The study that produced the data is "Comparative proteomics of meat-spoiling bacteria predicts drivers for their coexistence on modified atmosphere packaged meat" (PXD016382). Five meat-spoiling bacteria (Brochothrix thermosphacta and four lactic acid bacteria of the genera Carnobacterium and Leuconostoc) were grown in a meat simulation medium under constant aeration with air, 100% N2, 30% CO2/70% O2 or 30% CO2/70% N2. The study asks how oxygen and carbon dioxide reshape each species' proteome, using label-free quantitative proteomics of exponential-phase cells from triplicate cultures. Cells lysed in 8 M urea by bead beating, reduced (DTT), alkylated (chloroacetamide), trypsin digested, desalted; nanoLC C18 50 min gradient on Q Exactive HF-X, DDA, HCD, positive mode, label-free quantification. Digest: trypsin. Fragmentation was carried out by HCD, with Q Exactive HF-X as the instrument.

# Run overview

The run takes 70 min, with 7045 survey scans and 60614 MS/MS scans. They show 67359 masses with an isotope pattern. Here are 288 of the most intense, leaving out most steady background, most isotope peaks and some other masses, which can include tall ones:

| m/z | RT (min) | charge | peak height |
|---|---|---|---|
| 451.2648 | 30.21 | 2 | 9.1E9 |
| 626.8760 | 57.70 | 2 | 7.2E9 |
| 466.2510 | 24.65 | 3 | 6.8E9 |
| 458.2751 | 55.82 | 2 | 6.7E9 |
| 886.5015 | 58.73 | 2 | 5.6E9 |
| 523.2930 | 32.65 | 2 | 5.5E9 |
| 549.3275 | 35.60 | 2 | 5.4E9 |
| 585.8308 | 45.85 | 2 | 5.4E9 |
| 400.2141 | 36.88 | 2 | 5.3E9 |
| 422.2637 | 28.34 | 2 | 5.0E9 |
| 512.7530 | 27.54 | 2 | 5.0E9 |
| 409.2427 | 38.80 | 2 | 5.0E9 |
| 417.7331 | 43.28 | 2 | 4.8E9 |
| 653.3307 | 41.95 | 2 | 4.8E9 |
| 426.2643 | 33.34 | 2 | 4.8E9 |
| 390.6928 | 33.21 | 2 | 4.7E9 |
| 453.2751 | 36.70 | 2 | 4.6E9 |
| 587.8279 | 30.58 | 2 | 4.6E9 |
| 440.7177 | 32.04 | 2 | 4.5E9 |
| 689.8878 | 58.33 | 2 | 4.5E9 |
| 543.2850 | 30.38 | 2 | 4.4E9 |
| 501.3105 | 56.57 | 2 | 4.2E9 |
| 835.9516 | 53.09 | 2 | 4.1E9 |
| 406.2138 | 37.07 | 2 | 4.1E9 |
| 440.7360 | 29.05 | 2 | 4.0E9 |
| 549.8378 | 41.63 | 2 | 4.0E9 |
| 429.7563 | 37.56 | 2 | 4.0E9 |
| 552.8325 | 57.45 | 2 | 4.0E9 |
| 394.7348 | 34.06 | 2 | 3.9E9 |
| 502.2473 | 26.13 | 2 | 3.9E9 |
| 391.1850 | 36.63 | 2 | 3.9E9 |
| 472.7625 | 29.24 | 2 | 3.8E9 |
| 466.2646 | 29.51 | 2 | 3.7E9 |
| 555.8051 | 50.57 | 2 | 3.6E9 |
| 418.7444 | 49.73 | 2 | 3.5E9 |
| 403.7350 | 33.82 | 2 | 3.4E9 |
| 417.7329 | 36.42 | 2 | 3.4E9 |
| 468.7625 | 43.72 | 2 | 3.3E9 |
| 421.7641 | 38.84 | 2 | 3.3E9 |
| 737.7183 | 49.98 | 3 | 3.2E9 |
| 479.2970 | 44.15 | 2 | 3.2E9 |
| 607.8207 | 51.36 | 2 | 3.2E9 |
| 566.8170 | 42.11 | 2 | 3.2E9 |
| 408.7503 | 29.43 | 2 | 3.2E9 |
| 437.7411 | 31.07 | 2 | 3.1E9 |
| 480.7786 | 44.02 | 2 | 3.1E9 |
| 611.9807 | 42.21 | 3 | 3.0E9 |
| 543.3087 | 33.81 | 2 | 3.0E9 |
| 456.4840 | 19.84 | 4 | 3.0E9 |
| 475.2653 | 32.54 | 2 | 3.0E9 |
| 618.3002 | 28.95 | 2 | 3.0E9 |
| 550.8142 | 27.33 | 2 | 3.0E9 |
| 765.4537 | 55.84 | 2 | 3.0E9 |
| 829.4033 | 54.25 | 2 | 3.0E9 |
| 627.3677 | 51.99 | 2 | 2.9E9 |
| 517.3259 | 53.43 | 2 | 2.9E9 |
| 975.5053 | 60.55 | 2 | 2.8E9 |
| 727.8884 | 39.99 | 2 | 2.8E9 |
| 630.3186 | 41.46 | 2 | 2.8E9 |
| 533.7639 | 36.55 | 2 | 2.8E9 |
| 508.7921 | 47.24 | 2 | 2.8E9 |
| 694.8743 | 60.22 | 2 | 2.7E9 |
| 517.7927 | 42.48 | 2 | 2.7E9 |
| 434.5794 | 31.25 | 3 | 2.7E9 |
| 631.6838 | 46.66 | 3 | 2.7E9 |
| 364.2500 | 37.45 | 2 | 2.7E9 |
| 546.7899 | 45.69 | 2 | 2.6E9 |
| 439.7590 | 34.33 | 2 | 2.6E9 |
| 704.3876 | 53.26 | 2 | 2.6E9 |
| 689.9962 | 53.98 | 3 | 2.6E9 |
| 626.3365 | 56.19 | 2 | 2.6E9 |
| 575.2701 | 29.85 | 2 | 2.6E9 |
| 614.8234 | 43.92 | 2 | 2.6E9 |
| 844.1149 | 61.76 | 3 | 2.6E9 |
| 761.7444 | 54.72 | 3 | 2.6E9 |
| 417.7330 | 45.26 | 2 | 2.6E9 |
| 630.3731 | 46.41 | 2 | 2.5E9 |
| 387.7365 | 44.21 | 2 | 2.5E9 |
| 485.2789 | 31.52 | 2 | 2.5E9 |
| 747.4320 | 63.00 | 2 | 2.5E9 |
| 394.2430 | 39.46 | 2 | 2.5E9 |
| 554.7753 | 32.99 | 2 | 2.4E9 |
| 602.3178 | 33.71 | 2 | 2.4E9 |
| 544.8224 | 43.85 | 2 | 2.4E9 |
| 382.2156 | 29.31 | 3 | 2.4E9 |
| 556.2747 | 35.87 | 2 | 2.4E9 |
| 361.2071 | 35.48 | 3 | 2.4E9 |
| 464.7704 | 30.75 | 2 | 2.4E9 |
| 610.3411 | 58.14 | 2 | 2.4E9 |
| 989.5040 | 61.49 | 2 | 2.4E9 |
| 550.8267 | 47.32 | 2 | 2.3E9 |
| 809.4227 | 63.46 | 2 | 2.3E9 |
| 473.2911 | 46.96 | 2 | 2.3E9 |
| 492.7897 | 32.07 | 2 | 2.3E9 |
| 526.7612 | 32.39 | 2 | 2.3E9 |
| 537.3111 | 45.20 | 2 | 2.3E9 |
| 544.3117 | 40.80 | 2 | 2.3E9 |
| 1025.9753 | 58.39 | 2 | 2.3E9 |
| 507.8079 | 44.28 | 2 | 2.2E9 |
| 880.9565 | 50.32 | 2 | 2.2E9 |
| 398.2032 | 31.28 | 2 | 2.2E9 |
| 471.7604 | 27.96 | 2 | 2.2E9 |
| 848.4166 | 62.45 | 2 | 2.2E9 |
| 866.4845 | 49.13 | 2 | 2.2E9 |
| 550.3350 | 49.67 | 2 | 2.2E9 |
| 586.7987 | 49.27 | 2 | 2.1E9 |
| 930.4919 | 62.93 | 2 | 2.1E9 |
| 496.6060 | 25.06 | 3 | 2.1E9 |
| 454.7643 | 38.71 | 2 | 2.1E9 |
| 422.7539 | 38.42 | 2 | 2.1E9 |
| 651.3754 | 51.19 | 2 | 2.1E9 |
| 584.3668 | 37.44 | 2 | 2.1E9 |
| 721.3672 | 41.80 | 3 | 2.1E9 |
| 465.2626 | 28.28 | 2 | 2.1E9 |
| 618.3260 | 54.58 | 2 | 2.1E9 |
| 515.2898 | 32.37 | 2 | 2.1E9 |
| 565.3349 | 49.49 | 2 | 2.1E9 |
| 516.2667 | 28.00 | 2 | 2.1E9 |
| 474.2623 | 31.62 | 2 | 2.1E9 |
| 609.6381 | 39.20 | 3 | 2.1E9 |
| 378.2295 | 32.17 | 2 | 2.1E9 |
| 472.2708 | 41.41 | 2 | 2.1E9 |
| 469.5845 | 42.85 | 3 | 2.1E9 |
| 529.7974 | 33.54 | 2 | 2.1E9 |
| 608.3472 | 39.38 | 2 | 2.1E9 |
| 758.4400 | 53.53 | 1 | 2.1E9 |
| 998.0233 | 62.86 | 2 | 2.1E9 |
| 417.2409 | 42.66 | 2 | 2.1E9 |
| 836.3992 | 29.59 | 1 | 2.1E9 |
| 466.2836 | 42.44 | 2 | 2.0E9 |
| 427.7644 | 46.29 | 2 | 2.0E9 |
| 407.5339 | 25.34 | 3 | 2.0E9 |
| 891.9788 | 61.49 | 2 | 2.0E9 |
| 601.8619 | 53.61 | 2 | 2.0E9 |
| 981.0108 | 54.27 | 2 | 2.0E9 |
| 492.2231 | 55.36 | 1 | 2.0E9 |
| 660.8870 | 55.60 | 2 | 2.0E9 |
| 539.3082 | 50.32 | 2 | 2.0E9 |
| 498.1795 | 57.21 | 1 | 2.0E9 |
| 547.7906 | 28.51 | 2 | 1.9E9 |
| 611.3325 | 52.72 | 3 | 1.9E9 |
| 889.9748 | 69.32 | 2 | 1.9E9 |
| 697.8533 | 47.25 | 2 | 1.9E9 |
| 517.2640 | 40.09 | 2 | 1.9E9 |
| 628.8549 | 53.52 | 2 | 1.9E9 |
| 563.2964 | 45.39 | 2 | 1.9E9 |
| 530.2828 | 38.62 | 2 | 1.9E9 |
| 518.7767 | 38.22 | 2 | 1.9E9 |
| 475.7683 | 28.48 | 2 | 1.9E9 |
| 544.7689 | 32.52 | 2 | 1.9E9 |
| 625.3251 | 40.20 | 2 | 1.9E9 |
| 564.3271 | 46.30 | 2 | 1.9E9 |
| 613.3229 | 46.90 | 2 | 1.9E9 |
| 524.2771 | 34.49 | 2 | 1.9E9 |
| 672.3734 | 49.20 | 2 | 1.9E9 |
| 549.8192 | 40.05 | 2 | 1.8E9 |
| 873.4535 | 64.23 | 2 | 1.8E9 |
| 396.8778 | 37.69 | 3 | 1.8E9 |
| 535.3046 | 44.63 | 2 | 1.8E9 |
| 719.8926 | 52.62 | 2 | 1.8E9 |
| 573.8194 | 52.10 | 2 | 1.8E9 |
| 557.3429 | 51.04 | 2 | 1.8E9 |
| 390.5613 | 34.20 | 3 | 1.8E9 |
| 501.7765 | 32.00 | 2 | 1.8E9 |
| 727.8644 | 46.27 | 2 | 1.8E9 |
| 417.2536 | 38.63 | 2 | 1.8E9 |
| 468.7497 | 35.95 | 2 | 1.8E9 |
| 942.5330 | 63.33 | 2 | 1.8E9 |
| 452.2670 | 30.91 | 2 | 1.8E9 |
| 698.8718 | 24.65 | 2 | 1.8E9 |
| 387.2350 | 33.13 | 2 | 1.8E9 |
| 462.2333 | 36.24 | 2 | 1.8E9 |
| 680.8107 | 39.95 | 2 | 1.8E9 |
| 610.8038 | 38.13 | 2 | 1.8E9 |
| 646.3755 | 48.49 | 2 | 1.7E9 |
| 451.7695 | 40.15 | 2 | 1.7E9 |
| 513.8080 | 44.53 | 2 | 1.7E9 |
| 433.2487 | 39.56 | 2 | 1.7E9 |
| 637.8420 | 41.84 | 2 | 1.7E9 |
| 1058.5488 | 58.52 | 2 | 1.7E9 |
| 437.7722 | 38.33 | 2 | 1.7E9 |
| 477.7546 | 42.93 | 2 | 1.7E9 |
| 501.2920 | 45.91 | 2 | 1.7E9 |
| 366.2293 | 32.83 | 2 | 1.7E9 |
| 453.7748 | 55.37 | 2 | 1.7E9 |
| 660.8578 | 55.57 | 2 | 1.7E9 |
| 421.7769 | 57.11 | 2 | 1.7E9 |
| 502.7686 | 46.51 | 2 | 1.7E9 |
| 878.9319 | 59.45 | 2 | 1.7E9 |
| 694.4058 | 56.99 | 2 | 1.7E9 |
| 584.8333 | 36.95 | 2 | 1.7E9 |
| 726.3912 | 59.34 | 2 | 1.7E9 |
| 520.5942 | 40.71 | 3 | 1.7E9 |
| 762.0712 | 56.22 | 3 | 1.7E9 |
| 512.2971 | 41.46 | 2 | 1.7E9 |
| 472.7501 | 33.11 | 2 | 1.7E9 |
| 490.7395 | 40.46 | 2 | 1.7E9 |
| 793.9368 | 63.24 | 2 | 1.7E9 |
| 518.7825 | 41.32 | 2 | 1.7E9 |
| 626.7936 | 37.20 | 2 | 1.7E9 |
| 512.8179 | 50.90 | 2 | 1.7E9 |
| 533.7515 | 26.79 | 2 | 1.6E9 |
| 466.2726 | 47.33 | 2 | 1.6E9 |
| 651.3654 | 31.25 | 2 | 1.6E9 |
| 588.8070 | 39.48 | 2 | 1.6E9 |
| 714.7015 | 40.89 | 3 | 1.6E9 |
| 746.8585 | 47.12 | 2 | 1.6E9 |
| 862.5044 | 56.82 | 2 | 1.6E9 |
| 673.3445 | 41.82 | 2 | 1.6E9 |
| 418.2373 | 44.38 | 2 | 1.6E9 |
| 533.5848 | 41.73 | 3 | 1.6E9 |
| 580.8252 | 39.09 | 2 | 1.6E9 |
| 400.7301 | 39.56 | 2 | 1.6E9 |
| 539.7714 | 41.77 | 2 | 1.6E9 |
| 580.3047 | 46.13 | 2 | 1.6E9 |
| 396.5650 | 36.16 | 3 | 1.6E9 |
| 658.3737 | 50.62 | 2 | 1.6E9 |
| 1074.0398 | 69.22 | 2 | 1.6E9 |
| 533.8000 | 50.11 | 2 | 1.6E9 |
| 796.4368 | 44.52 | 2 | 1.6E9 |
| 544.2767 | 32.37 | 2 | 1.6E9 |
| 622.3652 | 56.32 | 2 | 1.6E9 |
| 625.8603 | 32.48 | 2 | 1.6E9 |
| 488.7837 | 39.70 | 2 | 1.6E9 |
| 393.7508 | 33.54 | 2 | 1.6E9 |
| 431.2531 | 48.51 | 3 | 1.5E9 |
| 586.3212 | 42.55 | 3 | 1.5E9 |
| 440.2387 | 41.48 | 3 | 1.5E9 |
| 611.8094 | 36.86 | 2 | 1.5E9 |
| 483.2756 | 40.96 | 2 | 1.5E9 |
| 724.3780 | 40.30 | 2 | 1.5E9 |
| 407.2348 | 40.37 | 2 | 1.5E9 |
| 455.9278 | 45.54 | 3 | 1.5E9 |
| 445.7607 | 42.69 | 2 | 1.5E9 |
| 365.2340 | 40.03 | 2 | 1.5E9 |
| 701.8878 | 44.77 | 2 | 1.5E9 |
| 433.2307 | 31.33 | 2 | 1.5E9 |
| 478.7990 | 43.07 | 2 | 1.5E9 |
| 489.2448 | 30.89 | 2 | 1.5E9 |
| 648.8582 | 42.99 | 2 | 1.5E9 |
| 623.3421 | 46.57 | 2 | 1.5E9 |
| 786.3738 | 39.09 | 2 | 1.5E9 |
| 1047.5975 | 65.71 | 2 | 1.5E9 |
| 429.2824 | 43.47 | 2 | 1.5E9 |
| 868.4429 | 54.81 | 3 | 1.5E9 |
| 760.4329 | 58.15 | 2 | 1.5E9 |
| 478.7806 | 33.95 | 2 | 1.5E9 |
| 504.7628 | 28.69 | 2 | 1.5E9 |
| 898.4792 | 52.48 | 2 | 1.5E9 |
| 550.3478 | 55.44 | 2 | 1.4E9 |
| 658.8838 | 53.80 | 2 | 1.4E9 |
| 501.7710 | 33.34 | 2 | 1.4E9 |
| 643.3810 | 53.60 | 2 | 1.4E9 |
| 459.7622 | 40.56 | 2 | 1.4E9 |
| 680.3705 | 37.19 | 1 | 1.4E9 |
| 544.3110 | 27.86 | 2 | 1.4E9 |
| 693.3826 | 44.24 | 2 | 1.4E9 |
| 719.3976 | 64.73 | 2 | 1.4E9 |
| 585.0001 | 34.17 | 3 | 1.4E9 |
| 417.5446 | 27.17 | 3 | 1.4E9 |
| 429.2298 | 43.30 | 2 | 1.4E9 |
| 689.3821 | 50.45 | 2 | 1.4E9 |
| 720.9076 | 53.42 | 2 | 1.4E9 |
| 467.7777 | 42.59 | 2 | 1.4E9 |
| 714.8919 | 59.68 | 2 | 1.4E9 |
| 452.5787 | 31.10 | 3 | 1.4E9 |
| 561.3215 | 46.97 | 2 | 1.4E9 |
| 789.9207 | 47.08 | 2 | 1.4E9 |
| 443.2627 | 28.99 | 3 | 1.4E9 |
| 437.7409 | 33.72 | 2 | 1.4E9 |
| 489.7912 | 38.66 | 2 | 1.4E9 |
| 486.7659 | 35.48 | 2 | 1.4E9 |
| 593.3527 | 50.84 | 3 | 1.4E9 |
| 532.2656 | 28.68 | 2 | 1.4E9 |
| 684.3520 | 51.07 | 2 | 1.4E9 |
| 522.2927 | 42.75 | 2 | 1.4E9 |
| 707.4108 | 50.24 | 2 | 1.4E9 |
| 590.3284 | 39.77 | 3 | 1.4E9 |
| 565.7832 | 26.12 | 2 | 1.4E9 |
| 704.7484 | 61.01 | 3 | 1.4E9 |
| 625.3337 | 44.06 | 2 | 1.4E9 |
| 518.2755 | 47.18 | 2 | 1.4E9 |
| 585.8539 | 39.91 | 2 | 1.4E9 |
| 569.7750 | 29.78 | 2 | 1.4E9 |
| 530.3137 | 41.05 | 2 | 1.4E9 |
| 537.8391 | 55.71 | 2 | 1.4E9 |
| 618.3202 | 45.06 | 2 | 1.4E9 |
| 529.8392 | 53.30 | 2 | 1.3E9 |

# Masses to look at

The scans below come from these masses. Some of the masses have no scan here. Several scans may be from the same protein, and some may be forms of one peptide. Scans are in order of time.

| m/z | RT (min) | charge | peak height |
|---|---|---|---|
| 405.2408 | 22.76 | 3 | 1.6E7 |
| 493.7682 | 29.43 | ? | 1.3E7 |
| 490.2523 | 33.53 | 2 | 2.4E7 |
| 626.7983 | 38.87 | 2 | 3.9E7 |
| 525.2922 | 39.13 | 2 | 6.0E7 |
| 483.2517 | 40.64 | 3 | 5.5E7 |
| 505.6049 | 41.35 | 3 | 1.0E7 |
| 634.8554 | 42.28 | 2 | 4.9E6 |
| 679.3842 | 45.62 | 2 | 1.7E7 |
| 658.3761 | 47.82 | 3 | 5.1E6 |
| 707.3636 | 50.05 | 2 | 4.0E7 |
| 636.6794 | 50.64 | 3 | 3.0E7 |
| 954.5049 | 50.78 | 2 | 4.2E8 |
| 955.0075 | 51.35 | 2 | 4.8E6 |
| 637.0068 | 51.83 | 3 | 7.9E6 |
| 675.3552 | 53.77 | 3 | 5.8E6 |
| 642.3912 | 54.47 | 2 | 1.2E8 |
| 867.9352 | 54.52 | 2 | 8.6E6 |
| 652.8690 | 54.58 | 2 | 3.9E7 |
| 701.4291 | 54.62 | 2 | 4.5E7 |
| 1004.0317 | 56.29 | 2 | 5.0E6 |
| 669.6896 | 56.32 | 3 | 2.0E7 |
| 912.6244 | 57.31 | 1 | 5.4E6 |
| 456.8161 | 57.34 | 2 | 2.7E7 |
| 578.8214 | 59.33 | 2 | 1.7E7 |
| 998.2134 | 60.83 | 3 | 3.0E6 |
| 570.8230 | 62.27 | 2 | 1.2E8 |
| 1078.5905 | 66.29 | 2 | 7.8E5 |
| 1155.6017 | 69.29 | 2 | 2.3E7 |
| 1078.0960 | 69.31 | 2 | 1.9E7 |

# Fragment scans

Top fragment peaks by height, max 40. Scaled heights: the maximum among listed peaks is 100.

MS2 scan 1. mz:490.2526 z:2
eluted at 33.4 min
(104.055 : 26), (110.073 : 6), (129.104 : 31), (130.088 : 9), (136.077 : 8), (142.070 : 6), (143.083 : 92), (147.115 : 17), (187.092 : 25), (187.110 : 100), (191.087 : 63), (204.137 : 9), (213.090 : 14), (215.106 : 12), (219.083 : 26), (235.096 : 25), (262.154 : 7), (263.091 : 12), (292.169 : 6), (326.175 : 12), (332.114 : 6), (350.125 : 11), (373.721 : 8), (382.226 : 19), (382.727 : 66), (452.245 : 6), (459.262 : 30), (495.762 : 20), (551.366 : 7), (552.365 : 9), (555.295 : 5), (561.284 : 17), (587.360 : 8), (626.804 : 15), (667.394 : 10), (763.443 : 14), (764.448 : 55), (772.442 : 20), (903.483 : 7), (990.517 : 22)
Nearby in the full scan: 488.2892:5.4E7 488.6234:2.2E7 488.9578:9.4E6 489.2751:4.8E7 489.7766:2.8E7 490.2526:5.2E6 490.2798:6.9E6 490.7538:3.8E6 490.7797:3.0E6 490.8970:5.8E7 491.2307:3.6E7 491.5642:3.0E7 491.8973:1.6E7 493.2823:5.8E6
Leading candidate: [Gln->pyro-Glu]-QEALHVDGK [good]
Source protein: Lipid II isoglutaminyl synthase (glutamine-hydrolyzing) subunit MurT (murT, A0A9Q3SU20)
Interpreted peaks:
immonium H 110.073
y1-NH3 130.088
y1 147.115
y2-NH3 187.110
y2 204.137
a2 213.090
y6-NH3++ 326.175
y5 555.295

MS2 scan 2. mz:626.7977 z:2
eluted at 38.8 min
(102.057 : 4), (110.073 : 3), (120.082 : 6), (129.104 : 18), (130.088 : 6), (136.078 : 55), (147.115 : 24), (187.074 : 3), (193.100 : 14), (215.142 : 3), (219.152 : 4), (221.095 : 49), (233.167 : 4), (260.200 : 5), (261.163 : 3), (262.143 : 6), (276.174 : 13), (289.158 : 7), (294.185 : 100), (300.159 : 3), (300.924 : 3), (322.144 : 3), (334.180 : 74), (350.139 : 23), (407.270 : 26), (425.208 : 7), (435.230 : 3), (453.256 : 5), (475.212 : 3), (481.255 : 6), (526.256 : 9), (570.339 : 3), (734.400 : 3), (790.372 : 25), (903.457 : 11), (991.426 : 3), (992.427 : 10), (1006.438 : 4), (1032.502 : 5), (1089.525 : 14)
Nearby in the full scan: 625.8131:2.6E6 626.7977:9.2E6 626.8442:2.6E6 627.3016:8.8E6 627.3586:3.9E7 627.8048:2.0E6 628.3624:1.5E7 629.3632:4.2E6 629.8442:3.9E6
Leading candidate: YGEIYTTYDK [firm]
Source protein: Lipid II isoglutaminyl synthase (glutamine-hydrolyzing) subunit MurT (murT, A0A9Q3SU20)
Interpreted peaks:
immonium E 102.057
y1-H2O 129.104
y1-NH3 130.088
immonium Y 136.078
y1 147.115
internal GE 187.074
a2 193.100
b2 221.095
y2 262.143
internal GEI 300.159
a3 322.144
b3 350.139
y3 425.208
y4 526.256
y6 790.372
y7 903.457
y8 1032.502
y9 1089.525

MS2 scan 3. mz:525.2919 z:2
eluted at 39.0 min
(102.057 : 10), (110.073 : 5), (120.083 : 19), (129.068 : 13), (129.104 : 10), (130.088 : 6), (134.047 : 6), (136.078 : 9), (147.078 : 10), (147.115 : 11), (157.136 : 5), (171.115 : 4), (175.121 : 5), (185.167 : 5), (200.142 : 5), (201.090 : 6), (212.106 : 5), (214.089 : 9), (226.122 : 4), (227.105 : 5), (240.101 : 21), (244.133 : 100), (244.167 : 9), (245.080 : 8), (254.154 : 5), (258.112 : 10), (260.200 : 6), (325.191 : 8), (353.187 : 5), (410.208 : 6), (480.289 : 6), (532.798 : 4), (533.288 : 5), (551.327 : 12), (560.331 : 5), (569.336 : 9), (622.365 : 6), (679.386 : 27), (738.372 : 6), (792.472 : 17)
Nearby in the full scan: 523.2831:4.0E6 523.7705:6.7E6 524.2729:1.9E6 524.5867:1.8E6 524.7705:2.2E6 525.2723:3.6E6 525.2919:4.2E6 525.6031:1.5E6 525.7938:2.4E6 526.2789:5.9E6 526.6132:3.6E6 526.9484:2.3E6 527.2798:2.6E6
Leading candidate: EQLGAAGYIK [firm]
Source protein: Lipid II isoglutaminyl synthase (glutamine-hydrolyzing) subunit MurT (murT, A0A9Q3SU20)
Interpreted peaks:
a1 102.057
y1-H2O 129.104
y1-NH3 130.088
immonium Y 136.078
y1 147.115
b2-H2O 240.101
b2 258.112
y2 260.200
b3-H2O 353.187
b4-H2O 410.208
y4 480.289
y5 551.327
y6 622.365
y7 679.386
y8 792.472

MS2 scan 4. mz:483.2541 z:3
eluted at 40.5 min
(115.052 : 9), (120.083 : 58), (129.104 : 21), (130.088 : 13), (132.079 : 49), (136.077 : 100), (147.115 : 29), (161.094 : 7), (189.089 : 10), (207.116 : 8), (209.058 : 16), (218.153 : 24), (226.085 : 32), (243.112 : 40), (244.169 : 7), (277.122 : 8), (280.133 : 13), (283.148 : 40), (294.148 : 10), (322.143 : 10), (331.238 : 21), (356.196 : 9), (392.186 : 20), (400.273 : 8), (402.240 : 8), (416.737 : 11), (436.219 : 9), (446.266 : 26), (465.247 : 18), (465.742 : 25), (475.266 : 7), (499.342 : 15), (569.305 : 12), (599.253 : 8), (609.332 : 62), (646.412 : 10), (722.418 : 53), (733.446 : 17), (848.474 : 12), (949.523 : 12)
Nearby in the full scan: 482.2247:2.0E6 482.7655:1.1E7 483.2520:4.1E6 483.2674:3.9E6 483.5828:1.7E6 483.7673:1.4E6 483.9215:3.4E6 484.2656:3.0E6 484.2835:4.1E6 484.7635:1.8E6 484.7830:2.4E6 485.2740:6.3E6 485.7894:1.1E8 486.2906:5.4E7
Leading candidate: YFSTTDSFVRPK [firm]
Source protein: Lipid II isoglutaminyl synthase (glutamine-hydrolyzing) subunit MurT (murT, A0A9Q3SU20)
Interpreted peaks:
immonium F 120.083
y1-H2O 129.104
y1-NH3 130.088
immonium Y 136.077
y1 147.115
y2 244.169
a2 283.148
y3 400.273
y8++ 475.266
y4 499.342
y10++ 569.305
y5 646.412
y6 733.446
y7 848.474
y8 949.523
Likely also present: NQLYDLAK [z=2] - y2 218.153, b2 243.112, y3 331.238, b3 356.196, y4 446.266, y5 609.332, y6 722.418

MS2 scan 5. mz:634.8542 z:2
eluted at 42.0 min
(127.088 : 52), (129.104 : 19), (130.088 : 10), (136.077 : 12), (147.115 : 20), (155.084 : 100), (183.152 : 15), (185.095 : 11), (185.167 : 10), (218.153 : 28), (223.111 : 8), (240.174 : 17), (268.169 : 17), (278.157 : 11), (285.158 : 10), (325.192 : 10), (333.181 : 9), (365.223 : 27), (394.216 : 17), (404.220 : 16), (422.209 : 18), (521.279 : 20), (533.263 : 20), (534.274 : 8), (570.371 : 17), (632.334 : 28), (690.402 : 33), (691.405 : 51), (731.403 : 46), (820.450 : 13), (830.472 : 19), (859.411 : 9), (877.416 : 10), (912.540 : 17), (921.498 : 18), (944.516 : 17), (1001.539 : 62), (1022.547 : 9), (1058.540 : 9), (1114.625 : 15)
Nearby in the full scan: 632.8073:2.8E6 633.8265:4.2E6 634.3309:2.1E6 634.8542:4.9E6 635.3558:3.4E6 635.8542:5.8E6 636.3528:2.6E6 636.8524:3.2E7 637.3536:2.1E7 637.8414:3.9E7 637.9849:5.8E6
Leading candidate: GPIGNVVVEADAK [firm]
Source protein: 33 kDa chaperonin (hslO, A0A9Q3SVS9)
Interpreted peaks:
a2 127.088
y1-H2O 129.104
y1-NH3 130.088
y1 147.115
b2 155.084
y2 218.153
a3 240.174
b3 268.169
internal IGN 285.158
b4 325.192
y3 333.181
y4 404.220
b5-NH3 422.209
b6-NH3 521.279
y5 533.263
y6 632.334
y7 731.403
y8 830.472
y9 944.516
y10 1001.539
y11 1114.625

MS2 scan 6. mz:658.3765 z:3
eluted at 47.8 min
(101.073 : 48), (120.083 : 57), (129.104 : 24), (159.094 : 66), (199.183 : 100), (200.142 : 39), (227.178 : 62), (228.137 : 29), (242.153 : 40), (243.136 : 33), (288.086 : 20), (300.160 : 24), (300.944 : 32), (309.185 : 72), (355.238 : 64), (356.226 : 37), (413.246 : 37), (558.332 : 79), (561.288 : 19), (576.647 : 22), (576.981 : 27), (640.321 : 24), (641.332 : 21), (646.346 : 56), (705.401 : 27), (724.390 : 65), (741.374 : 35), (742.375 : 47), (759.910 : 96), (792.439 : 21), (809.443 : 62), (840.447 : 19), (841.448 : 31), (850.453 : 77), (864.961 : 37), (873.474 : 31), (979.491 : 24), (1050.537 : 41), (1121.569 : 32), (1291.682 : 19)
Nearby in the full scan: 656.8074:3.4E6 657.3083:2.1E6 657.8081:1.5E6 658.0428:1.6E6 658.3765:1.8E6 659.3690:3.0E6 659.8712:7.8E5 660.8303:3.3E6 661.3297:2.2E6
Leading candidate: ILQVAGVGLAAEPTKDAYR at M+1 [firm]
Source protein: 33 kDa chaperonin (hslO, A0A9Q3SVS9)
Interpreted peaks:
immonium Q 101.073
a2 199.183
internal QV-CO 200.142
b2 227.178
internal QV 228.137
internal LQ 242.153
b3 355.238
y10++ 561.288
y12++ 646.346
y14++ 724.390
y15++ 759.910
y16++ 809.443
y7 850.453
y17-NH3++ 864.961
y17++ 873.474
y8 979.491
y9 1050.537
y10 1121.569
y12 1291.682

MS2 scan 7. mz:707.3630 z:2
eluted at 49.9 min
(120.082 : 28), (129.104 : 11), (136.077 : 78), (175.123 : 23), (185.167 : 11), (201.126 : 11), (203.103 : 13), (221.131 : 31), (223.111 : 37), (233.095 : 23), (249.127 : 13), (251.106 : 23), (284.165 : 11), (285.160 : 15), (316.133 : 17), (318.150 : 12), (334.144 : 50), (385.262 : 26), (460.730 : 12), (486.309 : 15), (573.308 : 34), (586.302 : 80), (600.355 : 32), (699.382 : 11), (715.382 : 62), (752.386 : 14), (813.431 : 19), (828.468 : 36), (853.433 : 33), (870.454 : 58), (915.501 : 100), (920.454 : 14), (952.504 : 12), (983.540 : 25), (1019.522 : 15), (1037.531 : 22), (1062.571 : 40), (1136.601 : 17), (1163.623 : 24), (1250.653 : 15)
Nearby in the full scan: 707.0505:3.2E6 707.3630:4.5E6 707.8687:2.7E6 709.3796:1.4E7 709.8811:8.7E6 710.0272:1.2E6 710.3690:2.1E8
Leading candidate: YSTFSIDNTPLR [firm]
Source protein: Lipid II isoglutaminyl synthase (glutamine-hydrolyzing) subunit MurT (murT, A0A9Q3SU20)
Interpreted peaks:
immonium F 120.082
immonium Y 136.077
y1 175.123
internal SI 201.126
internal TF-CO 221.131
a2 223.111
b2-H2O 233.095
internal TF 249.127
b2 251.106
b3-H2O 334.144
y3 385.262
y4 486.309
y10-H2O++ 573.308
y5 600.355
y6 715.382
y7 828.468
y8 915.501
y9 1062.571
y10 1163.623
y11 1250.653

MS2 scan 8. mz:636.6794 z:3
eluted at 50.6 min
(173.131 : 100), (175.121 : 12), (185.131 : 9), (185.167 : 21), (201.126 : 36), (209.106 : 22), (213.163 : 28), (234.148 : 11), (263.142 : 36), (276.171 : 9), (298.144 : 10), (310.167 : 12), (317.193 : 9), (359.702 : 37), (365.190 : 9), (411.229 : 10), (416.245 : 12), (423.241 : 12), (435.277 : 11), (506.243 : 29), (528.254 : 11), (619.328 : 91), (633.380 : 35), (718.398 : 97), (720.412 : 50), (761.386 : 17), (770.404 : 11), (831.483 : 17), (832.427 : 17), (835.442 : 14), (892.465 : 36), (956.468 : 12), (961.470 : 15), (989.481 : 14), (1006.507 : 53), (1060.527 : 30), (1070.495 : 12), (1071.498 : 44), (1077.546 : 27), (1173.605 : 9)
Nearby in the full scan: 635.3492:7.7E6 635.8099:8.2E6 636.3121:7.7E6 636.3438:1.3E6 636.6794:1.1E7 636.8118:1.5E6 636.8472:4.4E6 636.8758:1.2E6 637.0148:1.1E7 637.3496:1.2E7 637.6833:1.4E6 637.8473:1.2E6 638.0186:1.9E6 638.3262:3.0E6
Leading candidate: HAPEAIVLANGDSPIFTR [firm]
Source protein: Lipid II isoglutaminyl synthase (glutamine-hydrolyzing) subunit MurT (murT, A0A9Q3SU20)
Interpreted peaks:
y1 175.121
internal AI 185.131
internal IV-CO 185.167
b2 209.106
internal IV 213.163
y2 276.171
internal APE 298.144
b6++ 310.167
y5++ 317.193
b7++ 359.702
internal PEAI 411.229
b8++ 416.245
y3 423.241
b5 506.243
b6 619.328
y5 633.380
b7 718.398
y6 720.412
b8 831.483
y7 835.442
y8 892.465
y9-NH3 989.481
y9 1006.507
y10-NH3 1060.527
y10 1077.546
y11-NH3 1173.605

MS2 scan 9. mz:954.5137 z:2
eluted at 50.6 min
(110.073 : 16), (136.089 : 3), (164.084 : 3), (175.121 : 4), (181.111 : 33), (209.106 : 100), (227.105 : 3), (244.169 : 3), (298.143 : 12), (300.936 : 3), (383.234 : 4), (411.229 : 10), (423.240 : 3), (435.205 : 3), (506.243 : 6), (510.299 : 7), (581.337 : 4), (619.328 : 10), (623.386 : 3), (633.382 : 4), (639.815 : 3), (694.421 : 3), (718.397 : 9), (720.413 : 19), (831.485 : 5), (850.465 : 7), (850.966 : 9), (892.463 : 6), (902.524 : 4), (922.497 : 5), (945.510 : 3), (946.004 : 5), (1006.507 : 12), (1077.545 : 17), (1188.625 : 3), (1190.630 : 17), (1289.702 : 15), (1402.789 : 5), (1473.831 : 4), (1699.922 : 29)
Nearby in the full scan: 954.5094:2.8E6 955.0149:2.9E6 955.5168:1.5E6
The same neutral mass as scan 8, at another charge and at about the same time. Shared peaks include scan 8's b8, y1, y3, y5, y6, y8, y9 and y10.
Leading candidate: HAPEAIVLANGDSPIFTR [firm]
Source protein: Lipid II isoglutaminyl synthase (glutamine-hydrolyzing) subunit MurT (murT, A0A9Q3SU20)
Interpreted peaks:
immonium H 110.073
y1 175.121
a2 181.111
b2 209.106
internal PE 227.105
internal APE 298.143
internal PEAI 411.229
y3 423.240
b4 435.205
b5 506.243
internal PEAIV 510.299
b6 619.328
internal PEAIVL 623.386
y5 633.382
b7 718.397
y6 720.413
b8 831.485
y16++ 850.465
y16++ 13C 850.966
y8 892.463
b9 902.524
precursor-H2O++ 945.510
precursor-NH3++ 946.004
y9 1006.507
y10 1077.545
b12 1188.625
y11 1190.630
y12 1289.702
y13 1402.789
y14 1473.831
y16 1699.922

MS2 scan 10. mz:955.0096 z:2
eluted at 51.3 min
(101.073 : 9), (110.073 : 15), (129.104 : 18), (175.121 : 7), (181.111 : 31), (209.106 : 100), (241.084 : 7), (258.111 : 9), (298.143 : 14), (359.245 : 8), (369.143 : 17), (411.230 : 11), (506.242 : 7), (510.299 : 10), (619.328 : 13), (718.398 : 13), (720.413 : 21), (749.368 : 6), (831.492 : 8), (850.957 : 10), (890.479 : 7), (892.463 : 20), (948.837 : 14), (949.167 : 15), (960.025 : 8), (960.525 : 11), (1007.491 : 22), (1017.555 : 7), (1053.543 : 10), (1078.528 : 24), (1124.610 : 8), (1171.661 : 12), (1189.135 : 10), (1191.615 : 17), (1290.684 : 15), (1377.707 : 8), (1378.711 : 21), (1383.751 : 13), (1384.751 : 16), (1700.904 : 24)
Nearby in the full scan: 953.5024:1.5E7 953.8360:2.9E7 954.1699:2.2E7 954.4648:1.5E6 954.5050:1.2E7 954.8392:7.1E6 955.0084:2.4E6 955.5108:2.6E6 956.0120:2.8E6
Compared with scan 8, the neutral mass is about 0.99 Da heavier. Recurring here: scan 8's b2, b5, b6, b7, y1, y6 and y8. Moved by the same mass: scan 8's y9 to 1007.491, y10 to 1078.528.
Leading candidate: HAPEAIVLAN[Deamidated]GDSPIFTR [firm]
Source protein: Lipid II isoglutaminyl synthase (glutamine-hydrolyzing) subunit MurT (murT, A0A9Q3SU20)
Interpreted peaks:
immonium H 110.073
y1 175.121
a2 181.111
b2 209.106
internal APE 298.143
internal PEAI 411.230
b5 506.242
internal PEAIV 510.299
b6 619.328
b7 718.398
y6 720.413
y16++ 850.957
y8 892.463
y9 1007.491
b10 1017.555
y10 1078.528
y11 1191.615
y12 1290.684
y16 1700.904

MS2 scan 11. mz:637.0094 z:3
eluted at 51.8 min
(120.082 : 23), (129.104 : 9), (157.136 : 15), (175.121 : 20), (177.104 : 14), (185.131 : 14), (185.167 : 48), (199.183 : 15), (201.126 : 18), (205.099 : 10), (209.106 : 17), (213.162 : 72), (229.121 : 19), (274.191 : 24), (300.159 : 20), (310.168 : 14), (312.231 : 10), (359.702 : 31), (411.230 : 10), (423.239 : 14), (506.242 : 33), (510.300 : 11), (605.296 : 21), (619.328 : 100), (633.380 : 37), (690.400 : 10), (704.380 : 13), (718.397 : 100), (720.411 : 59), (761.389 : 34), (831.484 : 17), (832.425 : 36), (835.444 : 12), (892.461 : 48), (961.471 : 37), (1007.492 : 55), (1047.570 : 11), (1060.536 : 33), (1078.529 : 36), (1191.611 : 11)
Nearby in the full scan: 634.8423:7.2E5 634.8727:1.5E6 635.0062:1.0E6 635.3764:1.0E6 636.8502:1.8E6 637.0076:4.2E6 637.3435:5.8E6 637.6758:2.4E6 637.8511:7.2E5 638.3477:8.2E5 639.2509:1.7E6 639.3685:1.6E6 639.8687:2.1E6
Same neutral mass as scan 10, in a different charge state and at about the same time. Recurring here: that scan's b6, b7, y1, y6, y8, y9, y10 and y11.
Leading candidate: HAPEAIVLAN[Deamidated]GDSPIFTR [firm]
Source protein: Lipid II isoglutaminyl synthase (glutamine-hydrolyzing) subunit MurT (murT, A0A9Q3SU20)
Interpreted peaks:
immonium F 120.082
internal AI-CO 157.136
y1 175.121
internal AI 185.131
internal IV-CO 185.167
b2 209.106
internal IV 213.162
internal LAN[Deamidated] 300.159
b6++ 310.168
b7++ 359.702
internal PEAI 411.230
y3 423.239
b5 506.242
internal PEAIV 510.300
b6 619.328
y5 633.380
a7 690.400
b7 718.397
y6 720.411
b8 831.484
y7 835.444
y8 892.461
y9 1007.492
y10 1078.529
y11 1191.611

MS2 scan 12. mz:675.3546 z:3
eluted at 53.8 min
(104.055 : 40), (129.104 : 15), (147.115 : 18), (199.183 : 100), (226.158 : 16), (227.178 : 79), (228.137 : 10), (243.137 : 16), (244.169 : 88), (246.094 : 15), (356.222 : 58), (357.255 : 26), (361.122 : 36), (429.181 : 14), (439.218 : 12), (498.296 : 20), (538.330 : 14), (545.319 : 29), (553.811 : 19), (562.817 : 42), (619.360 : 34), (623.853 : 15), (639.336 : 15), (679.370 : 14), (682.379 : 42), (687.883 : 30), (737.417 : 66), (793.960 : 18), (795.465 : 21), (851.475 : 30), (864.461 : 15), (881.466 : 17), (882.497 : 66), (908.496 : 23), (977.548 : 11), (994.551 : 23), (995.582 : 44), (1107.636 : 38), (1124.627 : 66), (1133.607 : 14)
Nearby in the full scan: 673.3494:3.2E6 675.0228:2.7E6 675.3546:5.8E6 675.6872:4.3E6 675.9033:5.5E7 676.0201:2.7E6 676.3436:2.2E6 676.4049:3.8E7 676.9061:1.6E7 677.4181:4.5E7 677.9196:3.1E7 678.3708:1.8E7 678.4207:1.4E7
Leading candidate: NMKPLSDM[Oxidation]LIENYTPLK at M+1 [fair]
Source protein: 33 kDa chaperonin (hslO, A0A9Q3SVS9), if the peptide is right
Interpreted peaks:
immonium M 104.055
y1-H2O 129.104
y1 147.115
b2 246.094
y3 357.255
y7 864.461
y8 977.548

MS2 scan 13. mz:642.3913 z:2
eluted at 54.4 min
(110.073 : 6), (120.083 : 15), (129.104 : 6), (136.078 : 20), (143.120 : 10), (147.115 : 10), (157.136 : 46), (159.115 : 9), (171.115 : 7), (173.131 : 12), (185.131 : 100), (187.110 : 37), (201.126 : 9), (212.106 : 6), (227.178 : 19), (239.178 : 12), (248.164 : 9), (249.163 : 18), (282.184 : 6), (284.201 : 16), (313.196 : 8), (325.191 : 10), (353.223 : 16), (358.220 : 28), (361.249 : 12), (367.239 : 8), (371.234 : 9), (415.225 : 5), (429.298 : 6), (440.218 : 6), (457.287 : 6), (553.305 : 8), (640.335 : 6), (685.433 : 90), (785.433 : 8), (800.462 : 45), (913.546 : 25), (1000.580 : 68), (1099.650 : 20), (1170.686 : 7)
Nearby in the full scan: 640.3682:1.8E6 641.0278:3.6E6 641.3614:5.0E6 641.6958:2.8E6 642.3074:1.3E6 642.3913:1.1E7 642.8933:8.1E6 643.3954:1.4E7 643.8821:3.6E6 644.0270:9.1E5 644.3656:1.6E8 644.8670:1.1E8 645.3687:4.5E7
Leading candidate: LAVSIDPNILTK [firm]
Source protein: Lipid II isoglutaminyl synthase (glutamine-hydrolyzing) subunit MurT (murT, A0A9Q3SU20)
Interpreted peaks:
y1-H2O 129.104
internal AV-CO 143.120
y1 147.115
a2 157.136
internal VS-CO 159.115
internal AV 171.115
internal SI-CO 173.131
b2 185.131
internal VS 187.110
internal SI 201.126
internal PN 212.106
internal IL 227.178
y2 248.164
b3 284.201
internal PNI 325.191
b4-H2O 353.223
y3 361.249
b4 371.234
internal VSID 415.225
internal IDPN 440.218
y6 685.433
y7 800.462
y8 913.546
y9 1000.580
y10 1099.650
y11 1170.686

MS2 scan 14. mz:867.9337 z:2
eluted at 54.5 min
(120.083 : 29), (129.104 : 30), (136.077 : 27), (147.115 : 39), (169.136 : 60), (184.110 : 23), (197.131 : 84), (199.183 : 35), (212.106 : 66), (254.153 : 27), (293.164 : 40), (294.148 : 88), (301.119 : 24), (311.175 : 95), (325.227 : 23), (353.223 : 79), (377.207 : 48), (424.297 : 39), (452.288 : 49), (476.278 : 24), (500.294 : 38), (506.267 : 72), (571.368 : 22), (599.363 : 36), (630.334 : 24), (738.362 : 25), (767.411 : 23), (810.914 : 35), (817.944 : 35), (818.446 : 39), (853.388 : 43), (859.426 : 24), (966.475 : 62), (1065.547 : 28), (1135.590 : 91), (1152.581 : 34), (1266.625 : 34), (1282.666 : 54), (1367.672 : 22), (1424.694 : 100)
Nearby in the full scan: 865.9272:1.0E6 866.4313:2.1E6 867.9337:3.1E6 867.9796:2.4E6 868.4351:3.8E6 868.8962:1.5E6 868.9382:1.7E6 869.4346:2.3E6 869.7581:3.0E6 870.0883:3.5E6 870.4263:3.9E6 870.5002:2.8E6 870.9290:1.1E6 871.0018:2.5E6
Leading candidate: NPVGTNSVIDMMVTEK [firm]
Source protein: Lipid II isoglutaminyl synthase (glutamine-hydrolyzing) subunit MurT (murT, A0A9Q3SU20)
Interpreted peaks:
y1-H2O 129.104
y1 147.115
a2 184.110
b2 212.106
internal PVG 254.153
b3-H2O 293.164
b3-NH3 294.148
b3 311.175
y3 377.207
y4 476.278
y6 738.362
y15++ 810.914
y7 853.388
precursor-NH3++ 859.426
y8 966.475
y9 1065.547
y10 1152.581
y11 1266.625
y12 1367.672
y13 1424.694
Likely also present: VPVGVFPEGAFKPFDK [z=2] - b2 197.131, b4 353.223, y4 506.267, b6 599.363, y10 1135.590, y11 1282.666

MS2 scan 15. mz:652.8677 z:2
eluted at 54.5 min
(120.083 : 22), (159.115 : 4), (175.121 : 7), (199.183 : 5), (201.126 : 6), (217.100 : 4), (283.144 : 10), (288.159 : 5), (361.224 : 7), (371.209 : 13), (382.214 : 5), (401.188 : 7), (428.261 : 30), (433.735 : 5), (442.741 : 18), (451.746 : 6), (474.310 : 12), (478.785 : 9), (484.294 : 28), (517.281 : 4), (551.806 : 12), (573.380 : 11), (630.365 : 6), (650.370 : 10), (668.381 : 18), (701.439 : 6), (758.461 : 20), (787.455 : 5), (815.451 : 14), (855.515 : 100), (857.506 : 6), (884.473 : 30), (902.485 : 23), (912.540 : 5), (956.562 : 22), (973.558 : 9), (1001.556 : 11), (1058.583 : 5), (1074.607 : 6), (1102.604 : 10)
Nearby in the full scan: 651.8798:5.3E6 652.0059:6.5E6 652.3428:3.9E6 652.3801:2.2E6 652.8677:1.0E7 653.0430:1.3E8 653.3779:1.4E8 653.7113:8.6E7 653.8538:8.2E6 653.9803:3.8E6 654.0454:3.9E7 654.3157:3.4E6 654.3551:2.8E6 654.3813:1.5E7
Leading candidate: ILEAIFGEGEVK [tentative]
Source protein: 33 kDa chaperonin (hslO, A0A9Q3SVS9), if the peptide is right
Interpreted peaks:
immonium F 120.083
a2 199.183

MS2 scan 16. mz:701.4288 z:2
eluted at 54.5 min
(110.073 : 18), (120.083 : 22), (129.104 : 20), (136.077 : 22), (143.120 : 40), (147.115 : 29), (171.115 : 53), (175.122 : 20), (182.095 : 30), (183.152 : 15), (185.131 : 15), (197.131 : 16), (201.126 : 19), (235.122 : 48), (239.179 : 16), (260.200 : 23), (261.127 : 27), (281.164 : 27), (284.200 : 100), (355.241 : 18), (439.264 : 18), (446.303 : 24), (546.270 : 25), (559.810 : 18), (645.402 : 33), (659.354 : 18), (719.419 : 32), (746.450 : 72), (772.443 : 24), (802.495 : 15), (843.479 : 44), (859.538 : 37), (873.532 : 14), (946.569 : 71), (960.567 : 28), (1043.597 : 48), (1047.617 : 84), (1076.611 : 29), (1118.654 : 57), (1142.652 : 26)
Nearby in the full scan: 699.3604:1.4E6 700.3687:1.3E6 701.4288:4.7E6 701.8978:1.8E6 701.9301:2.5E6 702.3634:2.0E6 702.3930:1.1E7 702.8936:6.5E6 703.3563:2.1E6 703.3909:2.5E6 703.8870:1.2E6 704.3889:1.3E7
Leading candidate: GLLATSLTAQSVLK [firm]
Source protein: 33 kDa chaperonin (hslO, A0A9Q3SVS9)
Interpreted peaks:
y1-H2O 129.104
a2 143.120
y1 147.115
b2 171.115
internal LA 185.131
internal SL 201.126
y2 260.200
b3 284.200
b4 355.241
y4 446.303
y6 645.402
y7 746.450
y8 859.538
y9 946.569
y10 1047.617
y11 1118.654
b12 1142.652
Likely also present: YPVSIALLGQADR [z=2] - y1 175.122, b2 261.127, y5 546.270, y6 659.354, y7 772.443, y8 843.479, y10 1043.597

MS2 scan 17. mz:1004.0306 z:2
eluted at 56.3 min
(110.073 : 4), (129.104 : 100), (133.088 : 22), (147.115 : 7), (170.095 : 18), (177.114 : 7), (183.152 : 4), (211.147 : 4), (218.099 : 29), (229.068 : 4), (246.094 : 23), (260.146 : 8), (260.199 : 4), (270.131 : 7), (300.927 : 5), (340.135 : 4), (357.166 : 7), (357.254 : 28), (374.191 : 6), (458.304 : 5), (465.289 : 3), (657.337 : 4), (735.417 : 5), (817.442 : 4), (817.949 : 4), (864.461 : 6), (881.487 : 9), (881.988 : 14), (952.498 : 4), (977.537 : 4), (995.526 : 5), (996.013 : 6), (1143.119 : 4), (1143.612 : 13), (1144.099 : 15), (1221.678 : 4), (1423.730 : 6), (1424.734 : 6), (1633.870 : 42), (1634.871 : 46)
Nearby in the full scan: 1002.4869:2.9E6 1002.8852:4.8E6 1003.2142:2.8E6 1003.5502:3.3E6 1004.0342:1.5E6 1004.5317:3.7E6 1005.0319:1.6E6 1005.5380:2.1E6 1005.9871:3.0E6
Leading candidate: NMKPLSDMLIENYTPLK [firm]
Source protein: 33 kDa chaperonin (hslO, A0A9Q3SVS9)
Interpreted peaks:
y1-H2O 129.104
y1 147.115
a2 218.099
b2-NH3 229.068
b2 246.094
y2 260.199
b3-NH3 357.166
y3 357.254
b3 374.191
y4 458.304
internal PLSDML 657.337
y6 735.417
y14++ 817.442
y14++ 13C 817.949
y7 864.461
y15++ 881.487
y15++ 13C 881.988
y8 977.537
precursor-NH3++ 995.526
b10 1143.612
y10 1221.678
y12 1423.730
y12 13C 1424.734
y14 1633.870
y14 13C 1634.871

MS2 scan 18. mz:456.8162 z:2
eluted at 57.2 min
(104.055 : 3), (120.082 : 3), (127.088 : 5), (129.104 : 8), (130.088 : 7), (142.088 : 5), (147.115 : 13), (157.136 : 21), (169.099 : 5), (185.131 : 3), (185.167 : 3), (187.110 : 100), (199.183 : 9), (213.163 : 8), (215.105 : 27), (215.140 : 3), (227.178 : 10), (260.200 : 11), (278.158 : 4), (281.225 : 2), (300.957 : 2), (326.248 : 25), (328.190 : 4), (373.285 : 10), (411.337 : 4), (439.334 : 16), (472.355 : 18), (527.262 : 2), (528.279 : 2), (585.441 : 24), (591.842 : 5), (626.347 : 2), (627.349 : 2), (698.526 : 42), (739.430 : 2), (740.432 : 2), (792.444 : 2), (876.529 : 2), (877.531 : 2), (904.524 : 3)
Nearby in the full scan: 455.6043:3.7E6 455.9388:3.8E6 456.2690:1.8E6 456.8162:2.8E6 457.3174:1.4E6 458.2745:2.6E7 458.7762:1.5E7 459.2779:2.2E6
Leading candidate: DVIIVLIK [firm]
Source protein: Lipid II isoglutaminyl synthase (glutamine-hydrolyzing) subunit MurT (murT, A0A9Q3SU20)
Interpreted peaks:
y1-H2O 129.104
y1-NH3 130.088
y1 147.115
internal VI-CO 185.167
a2 187.110
internal II-CO 199.183
internal VI 213.163
b2 215.105
internal II 227.178
y2 260.200
internal VII 326.248
b3 328.190
y3 373.285
internal IIVL 439.334
y4 472.355
y5 585.441
y6 698.526

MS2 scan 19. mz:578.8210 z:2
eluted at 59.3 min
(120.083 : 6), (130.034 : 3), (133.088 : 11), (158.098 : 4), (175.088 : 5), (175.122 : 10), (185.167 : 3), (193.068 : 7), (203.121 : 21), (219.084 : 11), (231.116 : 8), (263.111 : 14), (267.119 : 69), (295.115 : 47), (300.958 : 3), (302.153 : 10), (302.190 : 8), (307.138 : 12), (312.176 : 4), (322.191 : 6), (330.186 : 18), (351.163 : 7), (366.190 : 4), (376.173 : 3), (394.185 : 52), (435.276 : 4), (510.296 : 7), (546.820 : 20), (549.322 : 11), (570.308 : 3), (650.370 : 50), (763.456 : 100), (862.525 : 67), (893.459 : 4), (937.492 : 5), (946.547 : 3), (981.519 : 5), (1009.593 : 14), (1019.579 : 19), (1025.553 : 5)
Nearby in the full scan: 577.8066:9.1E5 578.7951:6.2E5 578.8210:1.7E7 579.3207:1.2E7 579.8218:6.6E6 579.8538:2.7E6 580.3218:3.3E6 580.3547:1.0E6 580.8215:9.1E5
Leading candidate: M[Oxidation]FVLTNIFR [firm]
Source protein: Lipid II isoglutaminyl synthase (glutamine-hydrolyzing) subunit MurT (murT, A0A9Q3SU20)
Interpreted peaks:
immonium F 120.083
y1 175.122
b2-CH4SO 231.116
a2 267.119
b2 295.115
y2 322.191
b3-CH4SO 330.186
a3 366.190
b3-H2O 376.173
b3 394.185
y3 435.276
precursor-CH4SO++ 546.820
y4 549.322
precursor-NH3++ 570.308
y5 650.370
y6 763.456
y7 862.525
y8 1009.593

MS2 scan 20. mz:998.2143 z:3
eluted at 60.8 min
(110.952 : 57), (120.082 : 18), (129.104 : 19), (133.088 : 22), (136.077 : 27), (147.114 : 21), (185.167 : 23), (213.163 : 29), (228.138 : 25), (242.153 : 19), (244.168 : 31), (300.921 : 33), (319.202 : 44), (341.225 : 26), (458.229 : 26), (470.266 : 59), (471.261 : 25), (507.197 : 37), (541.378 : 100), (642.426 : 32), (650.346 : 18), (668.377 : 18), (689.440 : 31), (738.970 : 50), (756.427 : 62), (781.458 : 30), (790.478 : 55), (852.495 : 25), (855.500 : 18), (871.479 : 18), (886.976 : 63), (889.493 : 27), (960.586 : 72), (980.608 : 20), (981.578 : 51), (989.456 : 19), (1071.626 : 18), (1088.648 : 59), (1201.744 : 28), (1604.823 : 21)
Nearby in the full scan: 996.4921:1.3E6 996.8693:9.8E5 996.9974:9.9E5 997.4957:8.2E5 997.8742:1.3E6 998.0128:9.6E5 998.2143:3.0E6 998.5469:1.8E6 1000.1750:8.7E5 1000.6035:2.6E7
Leading candidate: VLQAGGYTVITNPSGSNMIQGITGTLVTAK at M+1 [good]
Source protein: Lipid II isoglutaminyl synthase (glutamine-hydrolyzing) subunit MurT (murT, A0A9Q3SU20)
Interpreted peaks:
y1-H2O 129.104
immonium Y 136.077
y1 147.114
a2 185.167
b2 213.163
y3 319.202
b3 341.225
y8 790.478
b9-H2O 871.479
b9 889.493
y10 960.586
y11-NH3 1071.626
y11 1088.648
y12 1201.744

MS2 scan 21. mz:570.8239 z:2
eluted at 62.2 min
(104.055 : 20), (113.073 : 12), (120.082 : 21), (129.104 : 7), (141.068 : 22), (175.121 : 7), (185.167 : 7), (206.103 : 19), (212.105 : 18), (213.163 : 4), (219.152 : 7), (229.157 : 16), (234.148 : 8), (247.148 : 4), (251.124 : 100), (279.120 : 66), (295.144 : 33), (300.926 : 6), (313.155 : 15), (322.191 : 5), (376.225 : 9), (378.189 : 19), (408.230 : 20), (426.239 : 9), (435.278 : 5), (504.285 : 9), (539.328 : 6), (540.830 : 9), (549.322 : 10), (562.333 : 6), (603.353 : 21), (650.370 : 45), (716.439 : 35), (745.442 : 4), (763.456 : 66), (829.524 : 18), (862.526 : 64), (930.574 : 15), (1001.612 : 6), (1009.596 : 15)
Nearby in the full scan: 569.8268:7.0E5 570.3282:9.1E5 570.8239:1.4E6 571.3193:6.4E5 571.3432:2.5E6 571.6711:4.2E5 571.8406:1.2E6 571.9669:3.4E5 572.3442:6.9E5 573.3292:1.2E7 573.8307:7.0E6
Relative to scan 19, the neutral mass is about 15.99 Da lighter. The peaks in common include that scan's y1, y2, y3, y4, y5, y6, y7 and y8. Moved by the same mass: scan 19's b2 to 279.120, b3 to 378.189.
Leading candidate: MFVLTNIFR [firm]
Source protein: Lipid II isoglutaminyl synthase (glutamine-hydrolyzing) subunit MurT (murT, A0A9Q3SU20)
Interpreted peaks:
immonium M 104.055
immonium F 120.082
y1 175.121
internal VL-CO 185.167
internal VL 213.163
internal FV-CO 219.152
internal FV 247.148
a2 251.124
b2 279.120
y2 322.191
b3 378.189
y3 435.278
y4 549.322
y5 650.370
y6-H2O 745.442
y6 763.456
y7 862.526
y8 1009.596

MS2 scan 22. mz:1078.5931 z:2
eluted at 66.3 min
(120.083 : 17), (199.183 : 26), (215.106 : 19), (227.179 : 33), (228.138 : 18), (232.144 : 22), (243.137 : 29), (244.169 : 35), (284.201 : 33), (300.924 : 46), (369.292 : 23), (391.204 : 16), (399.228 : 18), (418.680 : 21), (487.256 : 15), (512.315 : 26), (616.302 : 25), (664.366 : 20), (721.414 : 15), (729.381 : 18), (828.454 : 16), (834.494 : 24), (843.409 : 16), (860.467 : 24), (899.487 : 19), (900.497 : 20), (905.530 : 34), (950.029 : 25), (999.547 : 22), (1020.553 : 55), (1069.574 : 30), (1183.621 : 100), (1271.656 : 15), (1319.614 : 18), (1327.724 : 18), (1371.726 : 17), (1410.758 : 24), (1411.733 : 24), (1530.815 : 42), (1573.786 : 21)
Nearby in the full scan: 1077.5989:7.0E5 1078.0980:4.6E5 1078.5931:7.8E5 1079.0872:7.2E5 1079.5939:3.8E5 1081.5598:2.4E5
Leading candidate: IEIGGLYNIYN[Deamidated]ALTAFAVGR [good]
Source protein: Lipid II isoglutaminyl synthase (glutamine-hydrolyzing) subunit MurT (murT, A0A9Q3SU20)
Interpreted peaks:
immonium F 120.083
internal IGG 228.138
y2 232.144
b2 243.137
internal LYN 391.204
y7 721.414
y8 834.494
b8 860.467
y9 905.530
y10 1020.553
precursor-H2O++ 1069.574
y11 1183.621
y13 1410.758

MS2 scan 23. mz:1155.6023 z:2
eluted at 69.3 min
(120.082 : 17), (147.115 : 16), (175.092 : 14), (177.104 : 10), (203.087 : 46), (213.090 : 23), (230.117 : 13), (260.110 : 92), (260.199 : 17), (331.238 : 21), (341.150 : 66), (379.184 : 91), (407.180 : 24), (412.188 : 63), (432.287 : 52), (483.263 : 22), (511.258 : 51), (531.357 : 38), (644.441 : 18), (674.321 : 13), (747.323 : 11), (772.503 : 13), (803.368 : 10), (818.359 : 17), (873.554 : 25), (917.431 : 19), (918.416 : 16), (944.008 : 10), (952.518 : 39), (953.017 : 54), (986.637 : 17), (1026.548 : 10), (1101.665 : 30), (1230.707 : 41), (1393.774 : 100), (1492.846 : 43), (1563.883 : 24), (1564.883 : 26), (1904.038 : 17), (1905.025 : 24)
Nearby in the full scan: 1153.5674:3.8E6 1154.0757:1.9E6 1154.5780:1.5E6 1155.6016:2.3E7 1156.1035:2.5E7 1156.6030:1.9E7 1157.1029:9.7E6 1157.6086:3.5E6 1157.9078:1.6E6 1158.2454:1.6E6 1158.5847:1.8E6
Leading candidate: MAGFPDQAVYEDLTQIVTAIK [firm]
Source protein: Lipid II isoglutaminyl synthase (glutamine-hydrolyzing) subunit MurT (murT, A0A9Q3SU20)
Interpreted peaks:
immonium F 120.082
y1 147.115
a2 175.092
b2 203.087
internal PD 213.090
internal TQ 230.117
b3 260.110
y2 260.199
y3 331.238
internal PDQ 341.150
a4 379.184
b4 407.180
internal PDQA 412.188
y4 432.287
internal PDQAV 511.258
y5 531.357
y6 644.441
internal PDQAVY 674.321
b7 747.323
y7 772.503
b8 818.359
y8 873.554
b9 917.431
y17-NH3++ 944.008
y17++ 952.518
y17++ 13C 953.017
y9 986.637
y10 1101.665
y11 1230.707
y12 1393.774
y13 1492.846
y14 1563.883
y14 13C 1564.883
y17 1904.038

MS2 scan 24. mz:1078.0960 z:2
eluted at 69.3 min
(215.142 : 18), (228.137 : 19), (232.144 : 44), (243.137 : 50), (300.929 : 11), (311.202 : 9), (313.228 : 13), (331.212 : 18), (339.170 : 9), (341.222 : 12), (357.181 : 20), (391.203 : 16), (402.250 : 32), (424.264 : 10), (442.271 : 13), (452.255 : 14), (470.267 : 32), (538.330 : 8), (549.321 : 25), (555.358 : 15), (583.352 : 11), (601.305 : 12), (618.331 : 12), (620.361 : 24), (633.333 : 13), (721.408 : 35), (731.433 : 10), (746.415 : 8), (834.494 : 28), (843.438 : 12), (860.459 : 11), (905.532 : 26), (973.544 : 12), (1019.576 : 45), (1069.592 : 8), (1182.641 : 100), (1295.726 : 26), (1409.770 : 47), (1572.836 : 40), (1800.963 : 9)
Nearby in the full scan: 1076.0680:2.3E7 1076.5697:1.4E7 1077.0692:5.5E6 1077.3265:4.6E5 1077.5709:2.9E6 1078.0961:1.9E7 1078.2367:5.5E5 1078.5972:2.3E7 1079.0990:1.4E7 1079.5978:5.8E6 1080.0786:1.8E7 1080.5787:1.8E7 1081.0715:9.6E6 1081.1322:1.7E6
Against scan 22, this peptide measures about 0.99 Da lighter. Shared peaks include scan 22's b2, b8, y2, y7, y8 and y9. Shifted by that mass: that scan's y10 to 1019.576, y11 to 1182.641, y13 to 1409.770.
Leading candidate: IEIGGLYNIYNALTAFAVGR [firm]
Source protein: Lipid II isoglutaminyl synthase (glutamine-hydrolyzing) subunit MurT (murT, A0A9Q3SU20)
Interpreted peaks:
a2 215.142
internal NI 228.137
y2 232.144
b2 243.137
y3 331.212
internal IGGL 341.222
internal EIGG 357.181
internal LYN 391.203
y4 402.250
a5 442.271
b5-H2O 452.255
b5 470.267
y5 549.321
a6 555.358
b6 583.352
y6 620.361
y7 721.408
b7 746.415
y8 834.494
b8-NH3 843.438
b8 860.459
y9 905.532
b9 973.544
y10 1019.576
y11 1182.641
y12 1295.726
y13 1409.770
y14 1572.836

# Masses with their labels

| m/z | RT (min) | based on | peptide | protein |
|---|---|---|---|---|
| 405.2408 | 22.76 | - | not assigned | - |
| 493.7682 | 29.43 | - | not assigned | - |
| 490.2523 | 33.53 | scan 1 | [Gln->pyro-Glu]-QEALHVDGK | murT |
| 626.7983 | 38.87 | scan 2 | YGEIYTTYDK | murT |
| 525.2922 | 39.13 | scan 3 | EQLGAAGYIK | murT |
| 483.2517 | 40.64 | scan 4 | YFSTTDSFVRPK | murT |
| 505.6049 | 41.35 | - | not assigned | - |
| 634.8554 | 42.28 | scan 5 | GPIGNVVVEADAK | hslO |
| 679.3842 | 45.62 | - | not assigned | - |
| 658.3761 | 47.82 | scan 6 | ILQVAGVGLAAEPTKDAYR at M+1 | hslO |
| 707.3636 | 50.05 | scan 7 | YSTFSIDNTPLR | murT |
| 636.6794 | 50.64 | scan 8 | HAPEAIVLANGDSPIFTR | murT |
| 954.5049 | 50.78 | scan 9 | HAPEAIVLANGDSPIFTR | murT |
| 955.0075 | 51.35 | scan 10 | HAPEAIVLAN[Deamidated]GDSPIFTR | murT |
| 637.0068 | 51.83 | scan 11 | HAPEAIVLAN[Deamidated]GDSPIFTR | murT |
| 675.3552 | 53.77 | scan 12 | NMKPLSDM[Oxidation]LIENYTPLK at M+1 (uncertain) | hslO, if the peptide is right |
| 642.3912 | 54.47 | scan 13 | LAVSIDPNILTK | murT |
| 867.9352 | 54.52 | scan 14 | NPVGTNSVIDMMVTEK | murT |
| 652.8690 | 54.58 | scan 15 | ILEAIFGEGEVK (uncertain) | hslO, if the peptide is right |
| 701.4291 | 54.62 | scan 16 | GLLATSLTAQSVLK | hslO |
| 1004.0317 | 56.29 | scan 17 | NMKPLSDMLIENYTPLK | hslO |
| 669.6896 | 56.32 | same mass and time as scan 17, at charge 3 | NMKPLSDMLIENYTPLK | hslO |
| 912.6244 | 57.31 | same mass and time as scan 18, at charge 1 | DVIIVLIK | murT |
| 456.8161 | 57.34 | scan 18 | DVIIVLIK | murT |
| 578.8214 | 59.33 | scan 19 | M[Oxidation]FVLTNIFR | murT |
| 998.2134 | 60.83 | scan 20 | VLQAGGYTVITNPSGSNMIQGITGTLVTAK at M+1 | murT |
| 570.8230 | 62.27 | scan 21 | MFVLTNIFR | murT |
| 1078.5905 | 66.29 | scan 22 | IEIGGLYNIYN[Deamidated]ALTAFAVGR | murT |
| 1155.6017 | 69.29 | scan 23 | MAGFPDQAVYEDLTQIVTAIK | murT |
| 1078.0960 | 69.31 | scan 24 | IEIGGLYNIYNALTAFAVGR | murT |

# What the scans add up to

- Scans 1, 2, 3, 4, 7, 8, 9, 10, 11, 13, 14, 18, 19, 20, 21, 22, 23 and 24: 13 peptides of Lipid II isoglutaminyl synthase (glutamine-hydrolyzing) subunit MurT (murT, A0A9Q3SU20). These scans cover residues 34-45, 71-100, 132-140, 146-155, 162-179, 233-244, 259-290, 313-345, 399-419 and 440-449 of its 452 residues.
- Scans 5, 6, 16 and 17: 4 peptides of 33 kDa chaperonin (hslO, A0A9Q3SVS9). These scans cover residues 46-59, 72-84, 199-215 and 228-246 of its 298 residues. Scans 12 and 15 may belong here too.